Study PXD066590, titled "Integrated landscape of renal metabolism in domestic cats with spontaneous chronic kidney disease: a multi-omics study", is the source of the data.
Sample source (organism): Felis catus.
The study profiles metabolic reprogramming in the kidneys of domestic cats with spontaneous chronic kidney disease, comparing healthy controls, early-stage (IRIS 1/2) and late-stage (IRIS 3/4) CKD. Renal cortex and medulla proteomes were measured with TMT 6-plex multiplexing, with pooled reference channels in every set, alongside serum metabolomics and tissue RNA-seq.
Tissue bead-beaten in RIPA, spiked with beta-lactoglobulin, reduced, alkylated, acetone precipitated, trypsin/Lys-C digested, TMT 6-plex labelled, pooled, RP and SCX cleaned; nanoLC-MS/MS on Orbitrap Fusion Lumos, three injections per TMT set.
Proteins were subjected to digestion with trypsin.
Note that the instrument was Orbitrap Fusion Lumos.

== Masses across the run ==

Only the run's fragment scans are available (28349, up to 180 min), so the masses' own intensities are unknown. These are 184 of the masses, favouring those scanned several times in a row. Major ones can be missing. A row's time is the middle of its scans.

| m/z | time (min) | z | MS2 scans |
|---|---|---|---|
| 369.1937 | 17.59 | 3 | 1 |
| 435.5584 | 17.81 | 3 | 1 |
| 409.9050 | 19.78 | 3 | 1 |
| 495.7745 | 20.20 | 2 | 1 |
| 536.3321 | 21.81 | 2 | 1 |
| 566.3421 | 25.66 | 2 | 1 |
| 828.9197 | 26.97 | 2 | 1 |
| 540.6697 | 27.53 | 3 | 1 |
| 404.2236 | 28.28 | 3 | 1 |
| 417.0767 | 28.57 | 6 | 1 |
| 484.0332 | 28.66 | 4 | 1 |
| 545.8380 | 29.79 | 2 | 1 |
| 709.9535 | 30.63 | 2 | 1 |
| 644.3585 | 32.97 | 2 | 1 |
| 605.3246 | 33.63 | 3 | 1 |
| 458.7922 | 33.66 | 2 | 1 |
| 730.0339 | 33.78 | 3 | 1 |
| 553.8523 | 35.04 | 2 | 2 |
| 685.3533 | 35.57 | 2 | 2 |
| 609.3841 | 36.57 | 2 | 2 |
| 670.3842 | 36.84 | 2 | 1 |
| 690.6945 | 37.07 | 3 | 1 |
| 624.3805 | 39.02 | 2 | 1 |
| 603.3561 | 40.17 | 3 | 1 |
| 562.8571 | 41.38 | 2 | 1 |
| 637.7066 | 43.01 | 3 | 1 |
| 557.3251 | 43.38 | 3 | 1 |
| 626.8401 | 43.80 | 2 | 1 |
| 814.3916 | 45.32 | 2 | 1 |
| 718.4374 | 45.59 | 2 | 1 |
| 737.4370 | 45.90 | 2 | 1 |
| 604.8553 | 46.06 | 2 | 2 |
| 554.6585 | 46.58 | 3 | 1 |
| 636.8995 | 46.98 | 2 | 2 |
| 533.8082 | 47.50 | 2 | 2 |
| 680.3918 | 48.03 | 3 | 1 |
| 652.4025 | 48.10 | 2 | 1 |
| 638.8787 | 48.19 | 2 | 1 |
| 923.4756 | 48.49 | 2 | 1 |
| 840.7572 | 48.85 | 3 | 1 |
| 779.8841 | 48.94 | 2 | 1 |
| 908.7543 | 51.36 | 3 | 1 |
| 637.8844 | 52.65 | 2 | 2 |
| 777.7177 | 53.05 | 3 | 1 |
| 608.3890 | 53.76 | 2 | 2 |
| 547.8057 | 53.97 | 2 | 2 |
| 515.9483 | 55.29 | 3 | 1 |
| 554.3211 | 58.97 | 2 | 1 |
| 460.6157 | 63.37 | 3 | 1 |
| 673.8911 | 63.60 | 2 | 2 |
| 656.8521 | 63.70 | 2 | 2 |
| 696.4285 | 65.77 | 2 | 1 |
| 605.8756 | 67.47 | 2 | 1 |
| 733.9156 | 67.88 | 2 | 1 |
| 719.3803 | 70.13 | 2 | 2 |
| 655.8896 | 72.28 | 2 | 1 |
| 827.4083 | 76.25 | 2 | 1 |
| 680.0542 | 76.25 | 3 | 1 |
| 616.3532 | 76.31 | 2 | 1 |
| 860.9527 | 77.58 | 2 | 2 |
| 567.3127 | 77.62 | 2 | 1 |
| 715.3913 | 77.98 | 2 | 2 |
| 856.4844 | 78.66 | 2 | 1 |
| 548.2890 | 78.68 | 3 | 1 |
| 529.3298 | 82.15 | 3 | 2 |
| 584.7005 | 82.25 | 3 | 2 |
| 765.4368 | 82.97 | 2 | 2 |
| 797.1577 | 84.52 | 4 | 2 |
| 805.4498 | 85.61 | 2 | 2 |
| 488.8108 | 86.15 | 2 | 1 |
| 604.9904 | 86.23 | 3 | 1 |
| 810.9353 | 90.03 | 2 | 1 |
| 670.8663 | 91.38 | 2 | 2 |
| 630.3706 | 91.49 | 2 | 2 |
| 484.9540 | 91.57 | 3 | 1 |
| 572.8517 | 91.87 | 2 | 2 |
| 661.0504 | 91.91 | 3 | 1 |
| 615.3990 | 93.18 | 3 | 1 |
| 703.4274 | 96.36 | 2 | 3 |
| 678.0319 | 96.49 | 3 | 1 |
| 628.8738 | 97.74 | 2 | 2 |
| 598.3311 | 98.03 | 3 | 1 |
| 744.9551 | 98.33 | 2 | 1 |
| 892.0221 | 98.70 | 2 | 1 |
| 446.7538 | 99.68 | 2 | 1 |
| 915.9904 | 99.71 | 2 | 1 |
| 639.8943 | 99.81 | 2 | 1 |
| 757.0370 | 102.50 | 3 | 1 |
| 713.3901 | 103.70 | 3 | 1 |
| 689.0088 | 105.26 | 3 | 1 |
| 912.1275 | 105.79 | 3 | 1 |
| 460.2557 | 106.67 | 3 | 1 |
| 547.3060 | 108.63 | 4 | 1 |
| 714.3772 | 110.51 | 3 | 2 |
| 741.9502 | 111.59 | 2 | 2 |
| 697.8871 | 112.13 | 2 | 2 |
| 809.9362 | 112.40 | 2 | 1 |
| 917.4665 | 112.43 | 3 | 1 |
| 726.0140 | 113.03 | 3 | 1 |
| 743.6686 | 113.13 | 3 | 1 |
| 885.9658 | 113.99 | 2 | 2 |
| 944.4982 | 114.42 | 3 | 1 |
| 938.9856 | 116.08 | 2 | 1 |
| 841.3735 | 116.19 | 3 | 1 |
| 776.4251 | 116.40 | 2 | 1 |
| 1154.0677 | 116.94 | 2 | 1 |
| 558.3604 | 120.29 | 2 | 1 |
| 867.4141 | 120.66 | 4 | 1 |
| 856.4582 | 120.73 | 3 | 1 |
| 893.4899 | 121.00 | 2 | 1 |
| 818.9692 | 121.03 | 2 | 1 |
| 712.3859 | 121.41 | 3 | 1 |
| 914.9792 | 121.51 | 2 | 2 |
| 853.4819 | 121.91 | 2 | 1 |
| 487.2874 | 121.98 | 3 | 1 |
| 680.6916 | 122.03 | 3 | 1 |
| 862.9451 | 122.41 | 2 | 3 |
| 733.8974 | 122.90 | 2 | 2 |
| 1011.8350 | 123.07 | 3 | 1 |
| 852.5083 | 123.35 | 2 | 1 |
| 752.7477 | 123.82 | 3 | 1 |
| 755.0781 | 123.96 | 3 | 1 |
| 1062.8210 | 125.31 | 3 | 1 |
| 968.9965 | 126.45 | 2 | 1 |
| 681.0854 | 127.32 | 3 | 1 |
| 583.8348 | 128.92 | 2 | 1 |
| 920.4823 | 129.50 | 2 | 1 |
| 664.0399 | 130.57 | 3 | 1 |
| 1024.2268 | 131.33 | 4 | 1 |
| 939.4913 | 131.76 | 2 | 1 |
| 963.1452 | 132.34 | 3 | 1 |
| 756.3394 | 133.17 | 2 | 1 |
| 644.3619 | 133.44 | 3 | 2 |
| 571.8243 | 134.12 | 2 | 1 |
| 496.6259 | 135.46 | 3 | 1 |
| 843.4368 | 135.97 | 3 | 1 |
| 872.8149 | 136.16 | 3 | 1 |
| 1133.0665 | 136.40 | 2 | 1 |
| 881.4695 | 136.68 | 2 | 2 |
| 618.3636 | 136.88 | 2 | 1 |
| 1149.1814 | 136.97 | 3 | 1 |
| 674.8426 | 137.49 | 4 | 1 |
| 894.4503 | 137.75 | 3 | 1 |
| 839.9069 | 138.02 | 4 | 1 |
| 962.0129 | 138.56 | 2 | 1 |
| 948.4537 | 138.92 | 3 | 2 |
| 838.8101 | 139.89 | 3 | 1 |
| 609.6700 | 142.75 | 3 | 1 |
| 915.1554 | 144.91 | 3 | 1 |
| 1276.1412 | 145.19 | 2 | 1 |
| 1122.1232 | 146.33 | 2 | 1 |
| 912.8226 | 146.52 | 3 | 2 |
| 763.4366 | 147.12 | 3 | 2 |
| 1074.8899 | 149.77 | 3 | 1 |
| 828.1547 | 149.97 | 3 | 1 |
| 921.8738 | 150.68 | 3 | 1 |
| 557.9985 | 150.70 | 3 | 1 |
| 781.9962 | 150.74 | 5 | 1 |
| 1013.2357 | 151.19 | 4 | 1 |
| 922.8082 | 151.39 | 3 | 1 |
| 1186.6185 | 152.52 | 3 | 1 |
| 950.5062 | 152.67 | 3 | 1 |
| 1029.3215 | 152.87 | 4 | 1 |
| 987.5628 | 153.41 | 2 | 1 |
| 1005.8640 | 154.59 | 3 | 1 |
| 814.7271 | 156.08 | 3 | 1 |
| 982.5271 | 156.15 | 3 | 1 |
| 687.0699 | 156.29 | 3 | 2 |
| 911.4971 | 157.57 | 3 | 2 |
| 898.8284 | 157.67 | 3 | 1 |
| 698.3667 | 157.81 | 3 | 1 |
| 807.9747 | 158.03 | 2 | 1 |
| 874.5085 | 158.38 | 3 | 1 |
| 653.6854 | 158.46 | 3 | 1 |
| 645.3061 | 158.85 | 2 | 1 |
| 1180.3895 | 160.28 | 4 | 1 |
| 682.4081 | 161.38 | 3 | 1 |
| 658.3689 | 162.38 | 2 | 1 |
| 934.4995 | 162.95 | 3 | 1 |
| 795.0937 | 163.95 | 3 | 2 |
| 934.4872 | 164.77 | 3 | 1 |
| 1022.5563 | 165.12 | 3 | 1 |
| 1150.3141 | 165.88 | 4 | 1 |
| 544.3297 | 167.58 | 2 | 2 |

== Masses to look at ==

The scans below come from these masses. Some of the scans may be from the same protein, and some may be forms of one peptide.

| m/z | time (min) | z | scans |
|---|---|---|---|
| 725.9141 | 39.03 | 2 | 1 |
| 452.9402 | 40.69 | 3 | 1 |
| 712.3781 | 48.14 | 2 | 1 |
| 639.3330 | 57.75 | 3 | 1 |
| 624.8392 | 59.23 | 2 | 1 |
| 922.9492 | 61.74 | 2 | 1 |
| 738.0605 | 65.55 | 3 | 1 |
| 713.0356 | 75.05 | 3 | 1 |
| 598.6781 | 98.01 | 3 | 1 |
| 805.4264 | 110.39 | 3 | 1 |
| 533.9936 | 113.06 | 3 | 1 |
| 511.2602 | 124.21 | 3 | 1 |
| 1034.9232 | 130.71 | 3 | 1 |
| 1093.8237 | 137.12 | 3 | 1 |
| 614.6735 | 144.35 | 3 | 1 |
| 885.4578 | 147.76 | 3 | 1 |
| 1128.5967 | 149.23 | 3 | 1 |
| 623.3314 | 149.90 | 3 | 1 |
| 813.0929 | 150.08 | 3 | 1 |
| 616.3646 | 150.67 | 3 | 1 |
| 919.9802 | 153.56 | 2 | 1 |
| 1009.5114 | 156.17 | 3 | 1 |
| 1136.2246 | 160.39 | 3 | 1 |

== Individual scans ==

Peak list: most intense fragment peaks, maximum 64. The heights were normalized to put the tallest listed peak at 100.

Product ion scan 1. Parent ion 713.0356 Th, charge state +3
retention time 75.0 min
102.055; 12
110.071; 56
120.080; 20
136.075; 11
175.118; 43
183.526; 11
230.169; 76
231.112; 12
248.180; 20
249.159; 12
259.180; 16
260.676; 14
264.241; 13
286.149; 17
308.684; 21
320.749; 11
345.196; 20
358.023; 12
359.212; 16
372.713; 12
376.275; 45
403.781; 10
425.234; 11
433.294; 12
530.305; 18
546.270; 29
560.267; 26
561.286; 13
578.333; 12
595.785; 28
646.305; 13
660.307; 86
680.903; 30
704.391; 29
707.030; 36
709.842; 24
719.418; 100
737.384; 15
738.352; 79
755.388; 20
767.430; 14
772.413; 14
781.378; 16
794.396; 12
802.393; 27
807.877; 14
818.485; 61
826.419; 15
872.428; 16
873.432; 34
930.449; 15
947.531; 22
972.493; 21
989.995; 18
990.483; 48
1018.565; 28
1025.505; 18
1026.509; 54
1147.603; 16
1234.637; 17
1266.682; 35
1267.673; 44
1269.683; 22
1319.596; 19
Peaks accounted for:
175.118: y1
719.418: y6
818.485: y7
947.531: y8
1018.565: y9
1147.603: y10
1234.637: y11
359.212: b1
772.413: b4
990.483: b6
560.267: b7^2
595.785: b8^2
1319.596: b9
660.307: b9^2
709.842: b10^2
738.352: b11^2
286.149: y2-NH3
755.388: b4-NH3
707.030: prec-H2O^3
102.055: imm(E)
120.080: imm(F)
230.169: cleaved tag
Match: [+229.1629]-EREQMSEAEVGIFVQR
Confidence: secure
Close rivals: nothing close
Source protein: Enoyl-CoA hydratase domain containing 2 (ECHDC2, A0ABI7ZA72)

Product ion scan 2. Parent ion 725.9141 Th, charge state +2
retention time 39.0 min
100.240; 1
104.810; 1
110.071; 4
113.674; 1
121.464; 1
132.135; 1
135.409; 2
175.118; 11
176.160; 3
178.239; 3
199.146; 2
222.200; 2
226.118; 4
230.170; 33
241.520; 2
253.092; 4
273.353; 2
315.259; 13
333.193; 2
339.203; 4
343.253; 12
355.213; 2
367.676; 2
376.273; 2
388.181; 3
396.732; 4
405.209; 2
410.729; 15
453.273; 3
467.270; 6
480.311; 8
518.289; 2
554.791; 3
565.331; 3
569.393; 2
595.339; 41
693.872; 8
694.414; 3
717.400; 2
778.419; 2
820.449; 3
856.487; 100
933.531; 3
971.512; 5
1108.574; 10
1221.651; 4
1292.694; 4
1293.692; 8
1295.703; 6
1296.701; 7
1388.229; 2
Peaks accounted for:
175.118: y1
405.209: y3
518.289: y4
856.487: y7
971.512: y8
1108.574: y9
554.791: y9^2
343.253: b1
480.311: b2
595.339: b3
820.449: b5
410.729: b5^2
933.531: b6
467.270: b6^2
388.181: y3-NH3
565.331: b8-H2O^2
315.259: a1
717.400: prec-NH3^2
226.118: internal-PQ
253.092: internal-HD
339.203: internal-PQL
110.071: imm(H)
230.170: cleaved tag
Match: [+229.1629]-IHDPQLLTER
Confidence: secure
Close rivals: nothing close
Source protein: Aspartate--tRNA ligase, cytoplasmic (DARS1, A0ABI7YHC1)

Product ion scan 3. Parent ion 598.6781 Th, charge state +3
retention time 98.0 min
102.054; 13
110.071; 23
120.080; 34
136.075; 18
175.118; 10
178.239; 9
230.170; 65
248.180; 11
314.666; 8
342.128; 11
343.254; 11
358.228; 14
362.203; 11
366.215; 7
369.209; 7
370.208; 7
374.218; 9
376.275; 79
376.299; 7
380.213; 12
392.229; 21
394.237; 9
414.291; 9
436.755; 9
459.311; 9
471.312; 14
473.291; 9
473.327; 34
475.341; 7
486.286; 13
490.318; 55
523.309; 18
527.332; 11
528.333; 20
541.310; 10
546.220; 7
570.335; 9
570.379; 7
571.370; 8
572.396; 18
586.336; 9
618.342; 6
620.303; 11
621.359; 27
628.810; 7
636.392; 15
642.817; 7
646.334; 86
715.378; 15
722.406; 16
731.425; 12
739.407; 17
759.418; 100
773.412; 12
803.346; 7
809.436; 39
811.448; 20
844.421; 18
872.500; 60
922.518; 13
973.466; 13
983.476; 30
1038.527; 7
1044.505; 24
Peaks accounted for:
376.275: y1
490.318: y2
621.359: y3
722.406: y4
809.436: y5
922.518: y6
358.228: b1
646.334: b4
759.418: b5
872.500: b6
473.291: y2-NH3
618.342: a4
731.425: a5
230.170: cleaved tag
Match: [+229.1629]-QSSNILISTMNK[+229.1629]
Confidence: secure
Close rivals: nothing close
Source protein: Dynactin subunit 1 (DCTN1, A0ABI7YC85)

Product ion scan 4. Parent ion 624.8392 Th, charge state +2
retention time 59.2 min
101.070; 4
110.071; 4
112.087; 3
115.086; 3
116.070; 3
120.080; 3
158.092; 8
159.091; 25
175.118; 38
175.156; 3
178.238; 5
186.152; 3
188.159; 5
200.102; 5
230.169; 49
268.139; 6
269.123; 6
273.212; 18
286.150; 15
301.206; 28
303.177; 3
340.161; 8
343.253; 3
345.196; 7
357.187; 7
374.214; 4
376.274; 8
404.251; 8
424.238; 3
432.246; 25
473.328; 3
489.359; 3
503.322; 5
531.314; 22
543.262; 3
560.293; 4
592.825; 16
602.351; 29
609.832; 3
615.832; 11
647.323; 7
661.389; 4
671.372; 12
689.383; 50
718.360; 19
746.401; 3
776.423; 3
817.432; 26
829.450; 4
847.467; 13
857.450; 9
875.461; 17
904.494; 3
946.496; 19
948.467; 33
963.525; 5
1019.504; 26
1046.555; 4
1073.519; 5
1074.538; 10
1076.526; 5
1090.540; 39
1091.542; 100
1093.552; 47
Peaks accounted for:
175.118: y1
303.177: y2
374.214: y3
560.293: y4
647.323: y5
718.360: y6
817.432: y7
948.467: y8
301.206: b1
432.246: b2
531.314: b3
602.351: b4
689.383: b5
875.461: b6
946.496: b7
158.092: y1-NH3
286.150: y2-NH3
357.187: y3-NH3
543.262: y4-NH3
671.372: b5-H2O
857.450: b6-H2O
273.212: a1
404.251: a2
503.322: a3
661.389: a5
847.467: a6
615.832: prec-H2O^2
200.102: internal-AQ
101.070: imm(Q)
112.087: imm(R-NH3)
159.091: imm(W)
230.169: cleaved tag
Match: [+229.1629]-AMVASWAQR
Confidence: secure
Close rivals: nothing close
Source protein: N-ribosyldihydronicotinamide:quinone dehydrogenase 2 (NQO2, A0ABI7XSZ0)

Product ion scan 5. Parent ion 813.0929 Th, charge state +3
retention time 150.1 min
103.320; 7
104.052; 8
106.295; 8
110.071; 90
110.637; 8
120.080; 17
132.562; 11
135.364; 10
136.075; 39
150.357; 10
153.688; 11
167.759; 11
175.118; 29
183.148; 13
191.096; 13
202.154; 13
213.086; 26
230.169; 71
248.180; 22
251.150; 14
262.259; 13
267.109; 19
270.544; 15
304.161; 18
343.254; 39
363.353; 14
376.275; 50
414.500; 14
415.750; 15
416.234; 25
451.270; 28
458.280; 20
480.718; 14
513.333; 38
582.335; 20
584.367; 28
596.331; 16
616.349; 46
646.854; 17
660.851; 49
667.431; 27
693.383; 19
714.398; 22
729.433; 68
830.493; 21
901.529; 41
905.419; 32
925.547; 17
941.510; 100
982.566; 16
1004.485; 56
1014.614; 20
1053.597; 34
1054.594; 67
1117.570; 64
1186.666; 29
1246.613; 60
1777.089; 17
Peaks accounted for:
175.118: y1
304.161: y2
905.419: y7
1004.485: y8
1117.570: y9
1246.613: y10
416.234: b2
616.349: b4
729.433: b5
941.510: b7
1054.594: b8
596.331: b9^2
660.851: b10^2
213.086: internal-PD
251.150: internal-LH
267.109: internal-HE
110.071: imm(H)
230.169: cleaved tag
Match: [+229.1629]-ADLSIPDLHEIVTEELEER
Confidence: secure
Close rivals: nothing close
Source protein: Rap-GAP domain-containing protein (RALGAPB, A0ABI7YIC5)

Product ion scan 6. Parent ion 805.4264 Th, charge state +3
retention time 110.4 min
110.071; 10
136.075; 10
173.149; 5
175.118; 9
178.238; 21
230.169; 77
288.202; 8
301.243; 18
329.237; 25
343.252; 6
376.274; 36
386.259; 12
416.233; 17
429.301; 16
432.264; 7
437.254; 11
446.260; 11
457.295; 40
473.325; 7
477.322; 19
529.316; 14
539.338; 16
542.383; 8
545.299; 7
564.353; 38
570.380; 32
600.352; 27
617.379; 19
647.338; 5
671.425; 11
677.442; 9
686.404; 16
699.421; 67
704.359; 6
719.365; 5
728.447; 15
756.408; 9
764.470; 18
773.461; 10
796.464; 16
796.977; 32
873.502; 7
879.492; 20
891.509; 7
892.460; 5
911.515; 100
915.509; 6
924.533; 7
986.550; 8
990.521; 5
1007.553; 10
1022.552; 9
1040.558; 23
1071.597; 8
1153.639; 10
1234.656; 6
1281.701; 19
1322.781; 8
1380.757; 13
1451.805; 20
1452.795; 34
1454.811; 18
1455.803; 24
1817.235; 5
Peaks accounted for:
376.274: y1
477.322: y2
564.353: y3
677.442: y4
764.470: y5
879.492: y6
1007.553: y7
728.447: b5
891.509: b6
446.260: b6^2
647.338: b9^2
704.359: b10^2
990.521: y7-NH3
873.502: b6-H2O
437.254: b6-H2O^2
542.383: internal-LAK[+229.1629]
136.075: imm(Y)
230.169: cleaved tag
Match: ADLAK[+229.1629]YIC[+57.0215]ENQDSISTK[+229.1629]
Confidence: secure
Close rivals: nothing close
Source protein: Albumin (ALB, P49064)

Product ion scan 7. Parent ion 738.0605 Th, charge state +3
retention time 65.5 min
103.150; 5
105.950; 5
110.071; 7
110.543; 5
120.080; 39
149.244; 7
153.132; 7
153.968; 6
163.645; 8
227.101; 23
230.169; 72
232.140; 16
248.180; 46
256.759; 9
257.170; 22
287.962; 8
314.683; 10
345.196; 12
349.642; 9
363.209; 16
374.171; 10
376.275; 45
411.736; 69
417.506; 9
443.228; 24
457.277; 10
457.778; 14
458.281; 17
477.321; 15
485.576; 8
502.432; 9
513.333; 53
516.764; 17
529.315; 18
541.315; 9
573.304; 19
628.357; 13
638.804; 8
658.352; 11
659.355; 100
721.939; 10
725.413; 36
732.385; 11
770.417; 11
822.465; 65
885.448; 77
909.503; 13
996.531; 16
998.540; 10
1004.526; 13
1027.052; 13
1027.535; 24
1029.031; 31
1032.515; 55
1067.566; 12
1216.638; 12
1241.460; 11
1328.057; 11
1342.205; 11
Peaks accounted for:
376.275: y1
513.333: y2
257.170: y2^2
628.357: y3
314.683: y3^2
725.413: y4
363.209: y4^2
822.465: y5
411.736: y5^2
909.503: y6
996.531: y7
1067.566: y8
659.355: b5
885.448: b7
1032.515: b8
1216.638: b10
1004.526: a8
732.385: prec-NH3^3
227.101: internal-PE
374.171: internal-PEF
110.071: imm(H)
120.080: imm(F)
230.169: cleaved tag
Match: [+229.1629]-SSGPTPEFLASSPPDHK[+229.1629]
Confidence: secure
Close rivals: nothing close
Source protein: FERM, ARHGEF and pleckstrin domain-containing protein 1 (FARP1, A0ABI7YJ78)

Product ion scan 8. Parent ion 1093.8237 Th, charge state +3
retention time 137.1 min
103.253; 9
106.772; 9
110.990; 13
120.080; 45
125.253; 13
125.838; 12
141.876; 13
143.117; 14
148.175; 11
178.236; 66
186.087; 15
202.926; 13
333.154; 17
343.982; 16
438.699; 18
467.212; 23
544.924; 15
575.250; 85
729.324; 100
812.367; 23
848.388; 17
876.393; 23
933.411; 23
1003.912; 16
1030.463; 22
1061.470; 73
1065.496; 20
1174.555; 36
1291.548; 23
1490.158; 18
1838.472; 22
Peaks accounted for:
812.367: y6
1030.463: y8
1291.548: y10
1003.912: y17^2
575.250: b3
729.324: b5
876.393: b6
933.411: b7
1061.470: b8
1174.555: b9
186.087: internal-GQ
333.154: internal-FGQ
120.080: imm(F)
Match: [+229.1629]-DDN[+0.9840]PGFGQLVTPEADAMC[+57.0215]TAFHENEQR
Confidence: probable
Close rivals: nothing close
Source protein: Albumin (ALB, P49064)

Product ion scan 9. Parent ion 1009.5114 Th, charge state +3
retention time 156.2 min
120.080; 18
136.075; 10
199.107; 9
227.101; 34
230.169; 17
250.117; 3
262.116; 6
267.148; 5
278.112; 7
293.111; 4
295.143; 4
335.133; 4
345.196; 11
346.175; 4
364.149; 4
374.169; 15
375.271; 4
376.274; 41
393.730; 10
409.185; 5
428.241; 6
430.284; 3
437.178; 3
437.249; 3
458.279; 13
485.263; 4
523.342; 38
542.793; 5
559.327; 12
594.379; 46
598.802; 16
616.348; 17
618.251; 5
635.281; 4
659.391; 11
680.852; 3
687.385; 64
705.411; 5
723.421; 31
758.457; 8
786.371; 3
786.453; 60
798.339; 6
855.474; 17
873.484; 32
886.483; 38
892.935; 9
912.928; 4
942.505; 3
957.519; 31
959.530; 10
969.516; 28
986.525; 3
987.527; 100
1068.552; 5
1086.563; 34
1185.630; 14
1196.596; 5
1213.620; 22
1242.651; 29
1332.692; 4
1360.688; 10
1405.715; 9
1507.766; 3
Peaks accounted for:
376.274: y1
523.342: y2
594.379: y3
723.421: y4
886.483: y5
957.519: y6
1086.563: y7
1185.630: y8
1242.651: y9
1405.715: y10
345.196: b1
458.279: b2
559.327: b3
616.348: b4
687.385: b5
786.453: b6
873.484: b7
987.527: b8
1213.620: b10
1360.688: b11
1507.766: b12
705.411: y4-H2O
1068.552: y7-H2O
855.474: b7-H2O
969.516: b8-H2O
1196.596: b10-NH3
430.284: a2
659.391: a5
758.457: a6
959.530: a8
1332.692: a11
199.107: internal-PE-CO
227.101: internal-PE
250.117: internal-NY-CO
262.116: internal-FN
267.148: internal-FF-CO
278.112: internal-NY
293.111: internal-YE
295.143: internal-FF
335.133: internal-NYG
364.149: internal-EAY
374.169: internal-PEF
409.185: internal-FFN
635.281: internal-PEFFN
798.339: internal-PEFFNY
120.080: imm(F)
136.075: imm(Y)
230.169: cleaved tag
Match: [+229.1629]-DITGAVSNPEFFNYGVEAYEAFK[+229.1629]
Confidence: secure
Close rivals: nothing close
Source protein: N-ribosyldihydronicotinamide:quinone dehydrogenase 2 (NQO2, A0ABI7XSZ0)

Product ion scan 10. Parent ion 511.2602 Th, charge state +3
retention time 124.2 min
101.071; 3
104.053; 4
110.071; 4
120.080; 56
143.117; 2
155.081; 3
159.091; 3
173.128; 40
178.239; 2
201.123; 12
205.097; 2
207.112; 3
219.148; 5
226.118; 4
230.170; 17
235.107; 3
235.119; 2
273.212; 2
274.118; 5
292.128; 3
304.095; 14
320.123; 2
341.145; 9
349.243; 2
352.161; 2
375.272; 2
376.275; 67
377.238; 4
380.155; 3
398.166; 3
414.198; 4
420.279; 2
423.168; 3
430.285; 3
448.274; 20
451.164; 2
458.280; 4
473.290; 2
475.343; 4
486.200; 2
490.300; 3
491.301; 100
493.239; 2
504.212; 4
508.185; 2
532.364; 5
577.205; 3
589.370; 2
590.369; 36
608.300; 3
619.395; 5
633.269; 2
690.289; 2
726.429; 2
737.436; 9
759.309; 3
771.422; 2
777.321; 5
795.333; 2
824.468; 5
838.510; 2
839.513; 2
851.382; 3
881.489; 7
Peaks accounted for:
376.275: y1
491.301: y2
590.369: y3
737.436: y4
824.468: y5
881.489: y6
201.123: b2
504.212: b5
795.333: b8
473.290: y2-H2O
486.200: b5-H2O
633.269: b6-H2O
690.289: b7-H2O
777.321: b8-H2O
173.128: a2
205.097: internal-FG
207.112: internal-SF-CO
235.107: internal-SF
274.118: internal-FGS-H2O
292.128: internal-FGS
304.095: internal-MGD
320.123: internal-GDF
451.164: internal-MGDF
104.053: imm(M)
120.080: imm(F)
230.170: cleaved tag
Match: TVMGDFGSFVDK[+229.1629]
Confidence: secure
Close rivals: nothing close
Source protein: Albumin (ALB, P49064)

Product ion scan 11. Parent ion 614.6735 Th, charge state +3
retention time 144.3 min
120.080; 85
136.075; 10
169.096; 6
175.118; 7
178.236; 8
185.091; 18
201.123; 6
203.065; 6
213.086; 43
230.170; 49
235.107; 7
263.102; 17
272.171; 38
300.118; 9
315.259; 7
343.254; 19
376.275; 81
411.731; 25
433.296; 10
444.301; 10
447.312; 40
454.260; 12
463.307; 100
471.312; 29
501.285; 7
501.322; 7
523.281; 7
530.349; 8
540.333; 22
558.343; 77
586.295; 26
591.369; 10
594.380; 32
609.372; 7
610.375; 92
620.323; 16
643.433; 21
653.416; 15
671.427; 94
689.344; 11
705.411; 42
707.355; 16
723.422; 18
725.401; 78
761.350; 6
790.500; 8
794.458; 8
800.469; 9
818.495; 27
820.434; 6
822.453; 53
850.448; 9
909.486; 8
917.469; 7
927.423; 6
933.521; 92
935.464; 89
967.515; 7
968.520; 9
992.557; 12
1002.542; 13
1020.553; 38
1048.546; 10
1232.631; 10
Peaks accounted for:
376.275: y1
447.312: y2
594.380: y3
723.422: y4
794.458: y5
620.323: b3
707.355: b4
820.434: b5
935.464: b6
1048.546: b7
705.411: y4-H2O
689.344: b4-H2O
1020.553: a7
120.080: imm(F)
230.170: cleaved tag
Match: [+229.1629]-NFESLDLAEFAK[+229.1629]
Confidence: secure
Close rivals: nothing close
Source protein: FUN14 domain-containing protein 2 (FUNDC2, A0ABI7VTB5)

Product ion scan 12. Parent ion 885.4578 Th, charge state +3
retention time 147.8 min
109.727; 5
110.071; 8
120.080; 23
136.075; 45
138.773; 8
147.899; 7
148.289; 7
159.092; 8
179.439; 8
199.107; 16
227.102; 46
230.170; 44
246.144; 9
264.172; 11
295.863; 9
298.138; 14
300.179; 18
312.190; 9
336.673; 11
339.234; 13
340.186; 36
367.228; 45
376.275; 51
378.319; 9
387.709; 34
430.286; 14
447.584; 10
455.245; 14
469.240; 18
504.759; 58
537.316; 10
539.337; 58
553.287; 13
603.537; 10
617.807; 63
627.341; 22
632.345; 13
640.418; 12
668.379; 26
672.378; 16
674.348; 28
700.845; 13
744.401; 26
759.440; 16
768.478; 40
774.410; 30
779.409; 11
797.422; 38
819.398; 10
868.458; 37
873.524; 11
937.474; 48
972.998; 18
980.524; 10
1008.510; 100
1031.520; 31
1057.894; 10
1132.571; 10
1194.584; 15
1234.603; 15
Peaks accounted for:
376.275: y1
539.337: y2
668.379: y3
797.422: y4
868.458: y5
1031.520: y6
1194.584: y7
367.228: b1
627.341: b3
774.410: b4
387.709: b4^2
937.474: b5
469.240: b5^2
1008.510: b6
504.759: b6^2
553.287: b7^2
1234.603: b8
617.807: b8^2
674.348: b9^2
779.409: y4-H2O
339.234: a1
199.107: internal-PE-CO
227.102: internal-PE
298.138: internal-APE
340.186: internal-PEL
110.071: imm(H)
120.080: imm(F)
136.075: imm(Y)
230.170: cleaved tag
Match: [+229.1629]-HPYFYAPELLYYAEEYK[+229.1629]
Confidence: secure
Close rivals: nothing close
Source protein: Albumin (ALB, P49064)

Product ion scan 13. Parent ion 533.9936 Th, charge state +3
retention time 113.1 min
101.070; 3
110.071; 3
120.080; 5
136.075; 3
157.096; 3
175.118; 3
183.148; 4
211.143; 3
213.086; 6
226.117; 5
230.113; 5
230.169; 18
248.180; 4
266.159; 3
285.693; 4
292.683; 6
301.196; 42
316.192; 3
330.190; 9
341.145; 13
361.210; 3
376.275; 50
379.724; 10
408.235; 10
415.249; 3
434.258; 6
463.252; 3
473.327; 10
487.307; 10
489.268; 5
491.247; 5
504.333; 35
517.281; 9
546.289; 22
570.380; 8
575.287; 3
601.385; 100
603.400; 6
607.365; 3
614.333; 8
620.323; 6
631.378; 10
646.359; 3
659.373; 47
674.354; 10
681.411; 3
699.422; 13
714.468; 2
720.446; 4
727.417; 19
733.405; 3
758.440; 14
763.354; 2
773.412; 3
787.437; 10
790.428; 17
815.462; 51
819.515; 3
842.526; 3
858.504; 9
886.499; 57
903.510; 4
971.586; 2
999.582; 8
Peaks accounted for:
376.275: y1
504.333: y2
601.385: y3
301.196: y3^2
714.468: y4
842.526: y6
361.210: b1
489.268: b2
546.289: b3
659.373: b4
758.440: b5
815.462: b6
886.499: b7
999.582: b8
487.307: y2-NH3
292.683: y3-NH3^2
631.378: a4
858.504: a7
971.586: a8
157.096: internal-VG
183.148: internal-LP-CO
211.143: internal-LP
226.117: internal-PQ
101.070: imm(Q)
230.169: cleaved tag
Match: [+229.1629]-MQGLVGALPQK[+229.1629]
Confidence: secure
Close rivals: nothing close
Source protein: Protein FAM151A (FAM151A, A0ABI7YS76)

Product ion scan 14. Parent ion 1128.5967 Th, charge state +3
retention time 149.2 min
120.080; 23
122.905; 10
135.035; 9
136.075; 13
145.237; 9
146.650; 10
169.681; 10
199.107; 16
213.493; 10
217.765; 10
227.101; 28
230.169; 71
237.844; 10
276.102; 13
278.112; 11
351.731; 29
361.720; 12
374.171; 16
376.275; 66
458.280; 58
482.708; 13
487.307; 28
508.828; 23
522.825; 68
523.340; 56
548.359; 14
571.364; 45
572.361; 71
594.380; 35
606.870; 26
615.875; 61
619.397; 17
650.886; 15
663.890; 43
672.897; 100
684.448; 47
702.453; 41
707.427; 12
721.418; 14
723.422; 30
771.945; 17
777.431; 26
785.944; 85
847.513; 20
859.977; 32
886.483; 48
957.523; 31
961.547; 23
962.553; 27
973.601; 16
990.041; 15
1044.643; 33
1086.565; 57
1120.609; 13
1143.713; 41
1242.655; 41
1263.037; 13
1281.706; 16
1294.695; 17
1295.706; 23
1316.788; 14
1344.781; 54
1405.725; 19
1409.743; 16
Relative to scan 9, the neutral mass is about 357.26 Da heavier. Shared peaks include that scan's y2, y3, y4, y5, y6, y7, y9 and y10. Moved by the same mass: that scan's b1 to 702.453 (b2 here), b4 to 973.601 (b5 here), b5 to 1044.643 (b6 here), b6 to 1143.713 (b7 here), b8 to 1344.781 (b9 here).
Peaks accounted for:
376.275: y1
523.340: y2
594.380: y3
723.422: y4
886.483: y5
957.523: y6
1086.565: y7
1242.655: y9
1405.725: y10
702.453: b2
351.731: b2^2
973.601: b5
487.307: b5^2
1044.643: b6
522.825: b6^2
1143.713: b7
572.361: b7^2
615.875: b8^2
1344.781: b9
672.897: b9^2
721.418: b10^2
785.944: b11^2
990.041: b14^2
684.448: b2-H2O
606.870: b8-H2O^2
663.890: b9-H2O^2
777.431: b11-NH3^2
1316.788: a9
199.107: internal-PE-CO
227.101: internal-PE
278.112: internal-NY
374.171: internal-PEF
120.080: imm(F)
136.075: imm(Y)
230.169: cleaved tag
Match: [+229.1629]-K[+229.1629]DITGAVSNPEFFNYGVEAYEAFK[+229.1629]
Confidence: secure
Close rivals: nothing close
Source protein: N-ribosyldihydronicotinamide:quinone dehydrogenase 2 (NQO2, A0ABI7XSZ0)

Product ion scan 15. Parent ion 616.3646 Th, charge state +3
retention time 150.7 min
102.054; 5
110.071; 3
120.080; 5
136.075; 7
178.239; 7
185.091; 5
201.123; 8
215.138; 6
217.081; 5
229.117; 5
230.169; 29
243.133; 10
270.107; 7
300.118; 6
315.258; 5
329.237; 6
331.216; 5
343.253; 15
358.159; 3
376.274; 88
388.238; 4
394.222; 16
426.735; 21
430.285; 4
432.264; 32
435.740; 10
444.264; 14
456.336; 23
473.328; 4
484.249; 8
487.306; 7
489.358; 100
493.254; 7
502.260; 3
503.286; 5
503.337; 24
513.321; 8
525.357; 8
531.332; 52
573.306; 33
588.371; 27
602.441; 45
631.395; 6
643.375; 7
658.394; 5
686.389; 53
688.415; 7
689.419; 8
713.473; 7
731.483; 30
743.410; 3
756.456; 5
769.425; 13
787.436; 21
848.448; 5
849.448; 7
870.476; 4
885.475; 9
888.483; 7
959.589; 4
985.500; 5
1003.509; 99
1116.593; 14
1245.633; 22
Peaks accounted for:
376.274: y1
489.358: y2
602.441: y3
731.483: y4
959.589: y6
329.237: b1
444.264: b2
573.306: b3
686.389: b4
787.436: b5
888.483: b6
1003.509: b7
1116.593: b8
1245.633: b9
713.473: y4-H2O
769.425: b5-H2O
870.476: b6-H2O
985.500: b7-H2O
658.394: a4
201.123: internal-DL-CO
215.138: internal-LT
217.081: internal-TD
229.117: internal-DL
243.133: internal-EL
358.159: internal-DEL
102.054: imm(E)
230.169: cleaved tag
Match: [+229.1629]-VDELTTDLEILK[+229.1629]
Confidence: secure
Close rivals: nothing close
Source protein: Dynactin subunit 1 (DCTN1, A0ABI7YC85)

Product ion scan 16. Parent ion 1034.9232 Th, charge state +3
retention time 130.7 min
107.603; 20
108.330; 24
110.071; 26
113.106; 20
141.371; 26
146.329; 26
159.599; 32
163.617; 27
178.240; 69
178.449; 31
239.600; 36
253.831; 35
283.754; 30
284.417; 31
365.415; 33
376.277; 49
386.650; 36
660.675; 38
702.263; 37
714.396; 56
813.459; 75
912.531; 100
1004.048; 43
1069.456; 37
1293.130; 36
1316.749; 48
Peaks accounted for:
376.277: y1
714.396: b5
813.459: b6
912.531: b7
1316.749: b11
110.071: imm(H)
Match: [+229.1629]-EVANAVVHPLGQALGTPSVAGSESLLK[+229.1629]
Confidence: uncertain
Close rivals: nothing close
Source protein: Rap-GAP domain-containing protein (RALGAPB, A0ABI7YIC5), if the peptide is right

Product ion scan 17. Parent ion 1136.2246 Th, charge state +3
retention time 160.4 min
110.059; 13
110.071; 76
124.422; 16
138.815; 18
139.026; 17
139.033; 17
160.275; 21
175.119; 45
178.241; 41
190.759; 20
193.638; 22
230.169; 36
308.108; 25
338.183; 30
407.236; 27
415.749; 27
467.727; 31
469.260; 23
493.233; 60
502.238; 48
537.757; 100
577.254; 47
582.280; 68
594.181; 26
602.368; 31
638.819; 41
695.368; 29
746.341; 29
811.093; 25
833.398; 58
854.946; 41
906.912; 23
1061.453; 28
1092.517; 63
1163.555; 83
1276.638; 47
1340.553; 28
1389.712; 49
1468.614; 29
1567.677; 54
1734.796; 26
Peaks accounted for:
175.119: y1
577.254: y5
1340.553: y12
1468.614: y13
1567.677: y14
833.398: b5
1092.517: b8
1163.555: b9
1276.638: b10
1389.712: b11
854.946: b14-H2O^2
338.183: internal-ISH
110.071: imm(H)
230.169: cleaved tag
Match: [+229.1629]-LTC[+57.0215]NDTSAALLISHIVQSEIGDFDEASDR
Confidence: probable
Close rivals: nothing close
Source protein: FERM, ARHGEF and pleckstrin domain-containing protein 1 (FARP1, A0ABI7YJ78)

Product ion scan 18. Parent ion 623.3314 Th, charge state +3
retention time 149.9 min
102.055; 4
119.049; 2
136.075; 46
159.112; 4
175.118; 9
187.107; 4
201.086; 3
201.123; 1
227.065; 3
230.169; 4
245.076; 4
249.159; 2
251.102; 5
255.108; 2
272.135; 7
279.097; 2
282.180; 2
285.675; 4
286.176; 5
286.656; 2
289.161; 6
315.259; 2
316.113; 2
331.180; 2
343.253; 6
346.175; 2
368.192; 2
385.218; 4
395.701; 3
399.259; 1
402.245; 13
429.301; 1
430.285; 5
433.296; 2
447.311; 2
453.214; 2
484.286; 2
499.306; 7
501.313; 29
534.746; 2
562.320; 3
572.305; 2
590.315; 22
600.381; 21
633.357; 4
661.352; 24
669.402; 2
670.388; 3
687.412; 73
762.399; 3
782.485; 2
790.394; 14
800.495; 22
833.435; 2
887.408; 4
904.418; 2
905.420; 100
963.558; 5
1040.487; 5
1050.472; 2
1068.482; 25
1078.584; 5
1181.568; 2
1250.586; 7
Peaks accounted for:
175.118: y1
289.161: y2
402.245: y3
501.313: y4
600.381: y5
687.412: y6
800.495: y7
963.558: y8
1078.584: y9
343.253: b1
430.285: b2
590.315: b3
661.352: b4
790.394: b5
905.420: b6
1068.482: b7
1181.568: b8
272.135: y2-NH3
385.218: y3-NH3
484.286: y4-NH3
669.402: y6-H2O
670.388: y6-NH3
782.485: y7-H2O
572.305: b3-H2O
887.408: b6-H2O
1050.472: b7-H2O
1250.586: b9-H2O
315.259: a1
562.320: a3
633.357: a4
762.399: a5
1040.487: a7
159.112: internal-SV-CO
187.107: internal-SV
201.086: internal-AE
201.123: internal-LS
227.065: internal-ED-H2O
245.076: internal-ED
251.102: internal-DY-CO
279.097: internal-DY
286.176: internal-SVV
316.113: internal-AED
399.259: internal-LSVV
102.055: imm(E)
136.075: imm(Y)
230.169: cleaved tag
Match: [+229.1629]-LSC[+57.0215]AEDYLSVVLNR
Confidence: secure
Close rivals: nothing close
Source protein: Albumin (ALB, P49064)

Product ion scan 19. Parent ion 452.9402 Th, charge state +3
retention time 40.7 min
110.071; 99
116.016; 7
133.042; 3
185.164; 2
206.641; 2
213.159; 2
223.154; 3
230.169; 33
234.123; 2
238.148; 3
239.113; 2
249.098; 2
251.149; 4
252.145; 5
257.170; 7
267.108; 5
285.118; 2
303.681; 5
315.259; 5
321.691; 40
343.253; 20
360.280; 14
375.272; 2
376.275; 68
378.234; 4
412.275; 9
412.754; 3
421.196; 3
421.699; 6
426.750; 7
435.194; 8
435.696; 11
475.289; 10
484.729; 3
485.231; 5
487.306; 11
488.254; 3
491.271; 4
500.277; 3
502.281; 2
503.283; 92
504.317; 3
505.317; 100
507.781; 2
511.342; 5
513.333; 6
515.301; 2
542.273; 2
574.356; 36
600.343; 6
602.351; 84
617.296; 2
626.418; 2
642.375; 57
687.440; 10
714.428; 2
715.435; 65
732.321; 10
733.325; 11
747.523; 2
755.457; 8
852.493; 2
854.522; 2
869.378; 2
Peaks accounted for:
376.275: y1
505.317: y2
642.375: y3
321.691: y3^2
755.457: y4
378.234: y4^2
854.522: y5
507.781: y6^2
343.253: b1
503.283: b2
602.351: b3
715.435: b4
852.493: b5
426.750: b5^2
491.271: b6^2
487.306: y2-H2O
315.259: a1
475.289: a2
574.356: a3
687.440: a4
185.164: internal-VL-CO
213.159: internal-VL
223.154: internal-LH-CO
239.113: internal-HE-CO
249.098: internal-HE-H2O
251.149: internal-LH
267.108: internal-HE
110.071: imm(H)
133.042: imm(C(cam))
230.169: cleaved tag
Match: [+229.1629]-LC[+57.0215]VLHEK[+229.1629]
Confidence: secure
Close rivals: nothing close
Source protein: Albumin (ALB, P49064)

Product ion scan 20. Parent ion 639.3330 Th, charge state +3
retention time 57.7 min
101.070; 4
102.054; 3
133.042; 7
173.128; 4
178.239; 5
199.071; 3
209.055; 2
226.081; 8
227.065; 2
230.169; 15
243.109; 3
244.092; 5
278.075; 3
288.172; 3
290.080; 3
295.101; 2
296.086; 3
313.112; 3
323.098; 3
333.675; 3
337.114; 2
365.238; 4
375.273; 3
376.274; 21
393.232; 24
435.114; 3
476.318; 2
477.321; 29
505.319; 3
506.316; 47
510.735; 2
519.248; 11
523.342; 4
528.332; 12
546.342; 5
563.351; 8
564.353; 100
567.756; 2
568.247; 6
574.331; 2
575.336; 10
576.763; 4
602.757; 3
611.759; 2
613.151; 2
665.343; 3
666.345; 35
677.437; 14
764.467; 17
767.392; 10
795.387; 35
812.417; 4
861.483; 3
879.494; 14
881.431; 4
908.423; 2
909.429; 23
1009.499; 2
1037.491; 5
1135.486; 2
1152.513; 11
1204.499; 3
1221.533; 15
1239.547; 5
Relative to scan 6, this peptide measures about 498.28 Da lighter. Recurring here: that scan's y1, y2, y3, y4, y5 and y6. Shifted by that mass: that scan's b6 to 393.232 (b1 here).
Peaks accounted for:
376.274: y1
477.321: y2
564.353: y3
677.437: y4
764.467: y5
879.494: y6
393.232: b1
506.316: b2
666.345: b3
795.387: b4
909.429: b5
1037.491: b6
1152.513: b7
1239.547: b8
546.342: y3-H2O
861.483: y6-H2O
1135.486: b7-NH3
1221.533: b8-H2O
365.238: a1
767.392: a4
881.431: a5
1009.499: a6
226.081: internal-EN-H2O
243.109: internal-NQ
244.092: internal-EN
290.080: internal-C[+57.0215]E
101.070: imm(Q)
102.054: imm(E)
133.042: imm(C(cam))
230.169: cleaved tag
Match: [+229.1629]-YIC[+57.0215]ENQDSISTK[+229.1629]
Confidence: secure
Close rivals: nothing close
Source protein: Albumin (ALB, P49064)

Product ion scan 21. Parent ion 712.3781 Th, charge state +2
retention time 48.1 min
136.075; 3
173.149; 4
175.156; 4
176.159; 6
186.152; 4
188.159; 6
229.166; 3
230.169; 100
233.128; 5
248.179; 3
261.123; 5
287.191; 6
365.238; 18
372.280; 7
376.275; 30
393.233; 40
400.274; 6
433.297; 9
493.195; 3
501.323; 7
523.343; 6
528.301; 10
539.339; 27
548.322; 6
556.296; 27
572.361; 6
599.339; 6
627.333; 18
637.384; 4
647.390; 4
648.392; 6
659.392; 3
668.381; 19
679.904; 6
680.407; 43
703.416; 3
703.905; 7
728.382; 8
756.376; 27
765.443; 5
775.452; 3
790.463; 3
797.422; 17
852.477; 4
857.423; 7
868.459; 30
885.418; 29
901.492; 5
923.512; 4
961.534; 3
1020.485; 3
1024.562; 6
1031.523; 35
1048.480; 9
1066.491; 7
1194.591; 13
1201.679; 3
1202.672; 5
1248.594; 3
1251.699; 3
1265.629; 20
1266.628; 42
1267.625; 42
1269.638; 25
Against scan 12, this peptide measures about 1230.61 Da lighter. The peaks in common include that scan's y1, y2, y3, y4, y5 and y6.
Peaks accounted for:
376.275: y1
539.339: y2
668.381: y3
797.422: y4
868.459: y5
1031.523: y6
393.233: b1
556.296: b2
627.333: b3
756.376: b4
885.418: b5
1048.480: b6
365.238: a1
528.301: a2
599.339: a3
728.382: a4
857.423: a5
1020.485: a6
493.195: internal-YAEE
136.075: imm(Y)
230.169: cleaved tag
Match: [+229.1629]-YYAEEYK[+229.1629]
Confidence: secure
Close rivals: nothing close
Source protein: Albumin (ALB, P49064)

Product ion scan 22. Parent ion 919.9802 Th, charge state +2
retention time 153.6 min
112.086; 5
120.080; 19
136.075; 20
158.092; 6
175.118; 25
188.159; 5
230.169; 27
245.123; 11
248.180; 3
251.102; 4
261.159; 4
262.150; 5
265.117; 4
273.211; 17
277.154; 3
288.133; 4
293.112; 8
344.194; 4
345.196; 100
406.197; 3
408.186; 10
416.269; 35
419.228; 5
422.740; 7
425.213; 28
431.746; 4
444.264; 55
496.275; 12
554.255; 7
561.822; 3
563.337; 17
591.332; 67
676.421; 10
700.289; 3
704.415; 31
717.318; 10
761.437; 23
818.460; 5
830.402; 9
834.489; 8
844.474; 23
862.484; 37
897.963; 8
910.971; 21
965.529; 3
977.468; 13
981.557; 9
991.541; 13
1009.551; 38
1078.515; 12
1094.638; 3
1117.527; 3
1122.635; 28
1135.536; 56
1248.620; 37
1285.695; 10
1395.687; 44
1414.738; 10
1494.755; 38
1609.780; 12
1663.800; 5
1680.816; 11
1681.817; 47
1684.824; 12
Peaks accounted for:
175.118: y1
262.150: y2
425.213: y3
554.255: y4
717.318: y5
830.402: y6
977.468: y7
1078.515: y8
1135.536: y9
1248.620: y10
1395.687: y11
1494.755: y12
345.196: b1
444.264: b2
591.332: b3
704.415: b4
761.437: b5
862.484: b6
1009.551: b7
1122.635: b8
1285.695: b9
1414.738: b10
158.092: y1-NH3
245.123: y2-NH3
408.186: y3-NH3
700.289: y5-NH3
1117.527: y9-H2O
844.474: b6-H2O
991.541: b7-H2O
416.269: a2
563.337: a3
676.421: a4
834.489: a6
981.557: a7
1094.638: a8
910.971: prec-H2O^2
251.102: internal-YS
261.159: internal-FL
265.117: internal-YE-CO
277.154: internal-LY
293.112: internal-YE
406.197: internal-LYE
419.228: internal-FLGT
112.086: imm(R-NH3)
120.080: imm(F)
136.075: imm(Y)
230.169: cleaved tag
Match: [+229.1629]-DVFLGTFLYEYSR
Confidence: secure
Close rivals: nothing close
Source protein: Albumin (ALB, P49064)

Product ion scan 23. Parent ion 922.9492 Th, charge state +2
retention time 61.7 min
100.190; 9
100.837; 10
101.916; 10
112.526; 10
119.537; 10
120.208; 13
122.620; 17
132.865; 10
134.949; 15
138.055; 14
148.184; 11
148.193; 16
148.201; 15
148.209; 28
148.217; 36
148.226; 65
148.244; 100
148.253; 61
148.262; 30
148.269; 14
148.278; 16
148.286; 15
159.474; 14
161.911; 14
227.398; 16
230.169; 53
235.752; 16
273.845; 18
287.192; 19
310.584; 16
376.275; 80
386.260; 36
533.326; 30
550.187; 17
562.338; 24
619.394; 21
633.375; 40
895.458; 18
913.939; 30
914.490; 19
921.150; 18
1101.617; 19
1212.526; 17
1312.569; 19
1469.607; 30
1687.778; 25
Peaks accounted for:
376.275: y1
562.338: y3
633.375: y4
1312.569: y9
287.192: b1
386.260: b2
533.326: b3
1212.526: b8
913.939: prec-H2O^2
230.169: cleaved tag
Match: [+229.1629]-GVFTEC[+57.0215]C[+57.0215]EAADK[+229.1629]
Confidence: secure
Close rivals: nothing close
Source protein: Albumin (ALB, P49064)

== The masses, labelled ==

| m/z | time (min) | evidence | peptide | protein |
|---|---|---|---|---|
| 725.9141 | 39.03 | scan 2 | [+229.1629]-IHDPQLLTER | DARS1 |
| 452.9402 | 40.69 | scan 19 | [+229.1629]-LC[+57.0215]VLHEK[+229.1629] | ALB |
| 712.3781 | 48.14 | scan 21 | [+229.1629]-YYAEEYK[+229.1629] | ALB |
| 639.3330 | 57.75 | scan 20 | [+229.1629]-YIC[+57.0215]ENQDSISTK[+229.1629] | ALB |
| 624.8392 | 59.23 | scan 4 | [+229.1629]-AMVASWAQR | NQO2 |
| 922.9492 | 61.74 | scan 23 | [+229.1629]-GVFTEC[+57.0215]C[+57.0215]EAADK[+229.1629] | ALB |
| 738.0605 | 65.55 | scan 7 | [+229.1629]-SSGPTPEFLASSPPDHK[+229.1629] | FARP1 |
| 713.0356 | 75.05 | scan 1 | [+229.1629]-EREQMSEAEVGIFVQR | ECHDC2 |
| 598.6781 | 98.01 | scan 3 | [+229.1629]-QSSNILISTMNK[+229.1629] | DCTN1 |
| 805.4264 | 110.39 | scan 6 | ADLAK[+229.1629]YIC[+57.0215]ENQDSISTK[+229.1629] | ALB |
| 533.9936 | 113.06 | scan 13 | [+229.1629]-MQGLVGALPQK[+229.1629] | FAM151A |
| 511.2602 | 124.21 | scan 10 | TVMGDFGSFVDK[+229.1629] | ALB |
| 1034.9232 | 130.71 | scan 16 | [+229.1629]-EVANAVVHPLGQALGTPSVAGSESLLK[+229.1629] (uncertain) | RALGAPB, if the peptide is right |
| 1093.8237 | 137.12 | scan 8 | [+229.1629]-DDN[+0.9840]PGFGQLVTPEADAMC[+57.0215]TAFHENEQR | ALB |
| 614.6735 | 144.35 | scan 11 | [+229.1629]-NFESLDLAEFAK[+229.1629] | FUNDC2 |
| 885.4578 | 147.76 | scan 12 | [+229.1629]-HPYFYAPELLYYAEEYK[+229.1629] | ALB |
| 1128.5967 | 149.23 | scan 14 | [+229.1629]-K[+229.1629]DITGAVSNPEFFNYGVEAYEAFK[+229.1629] | NQO2 |
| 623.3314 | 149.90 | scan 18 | [+229.1629]-LSC[+57.0215]AEDYLSVVLNR | ALB |
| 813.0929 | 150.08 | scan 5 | [+229.1629]-ADLSIPDLHEIVTEELEER | RALGAPB |
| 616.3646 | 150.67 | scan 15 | [+229.1629]-VDELTTDLEILK[+229.1629] | DCTN1 |
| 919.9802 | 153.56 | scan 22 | [+229.1629]-DVFLGTFLYEYSR | ALB |
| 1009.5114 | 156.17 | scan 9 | [+229.1629]-DITGAVSNPEFFNYGVEAYEAFK[+229.1629] | NQO2 |
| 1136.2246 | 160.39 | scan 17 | [+229.1629]-LTC[+57.0215]NDTSAALLISHIVQSEIGDFDEASDR | FARP1 |

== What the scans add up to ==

- Scans 3 and 15: 2 peptides of Dynactin subunit 1 (DCTN1, A0ABI7YC85). These scans cover residues 332-343 and 891-902 of its 1279 residues.
- Scans 4, 9 and 14: 3 peptides of N-ribosyldihydronicotinamide:quinone dehydrogenase 2 (NQO2, A0ABI7XSZ0). These scans cover residues 54-77 and 203-211 of its 231 residues.
- Scans 6, 8, 10, 12, 18, 19, 20, 21, 22 and 23: 10 peptides of Albumin (ALB, P49064). These scans cover residues 131-157, 170-198, 282-298, 348-360, 470-490 and 570-581 of its 608 residues.
- Scans 7 and 17: 2 peptides of FERM, ARHGEF and pleckstrin domain-containing protein 1 (FARP1, A0ABI7YJ78). These scans cover residues 149-177 and 859-875 of its 1056 residues.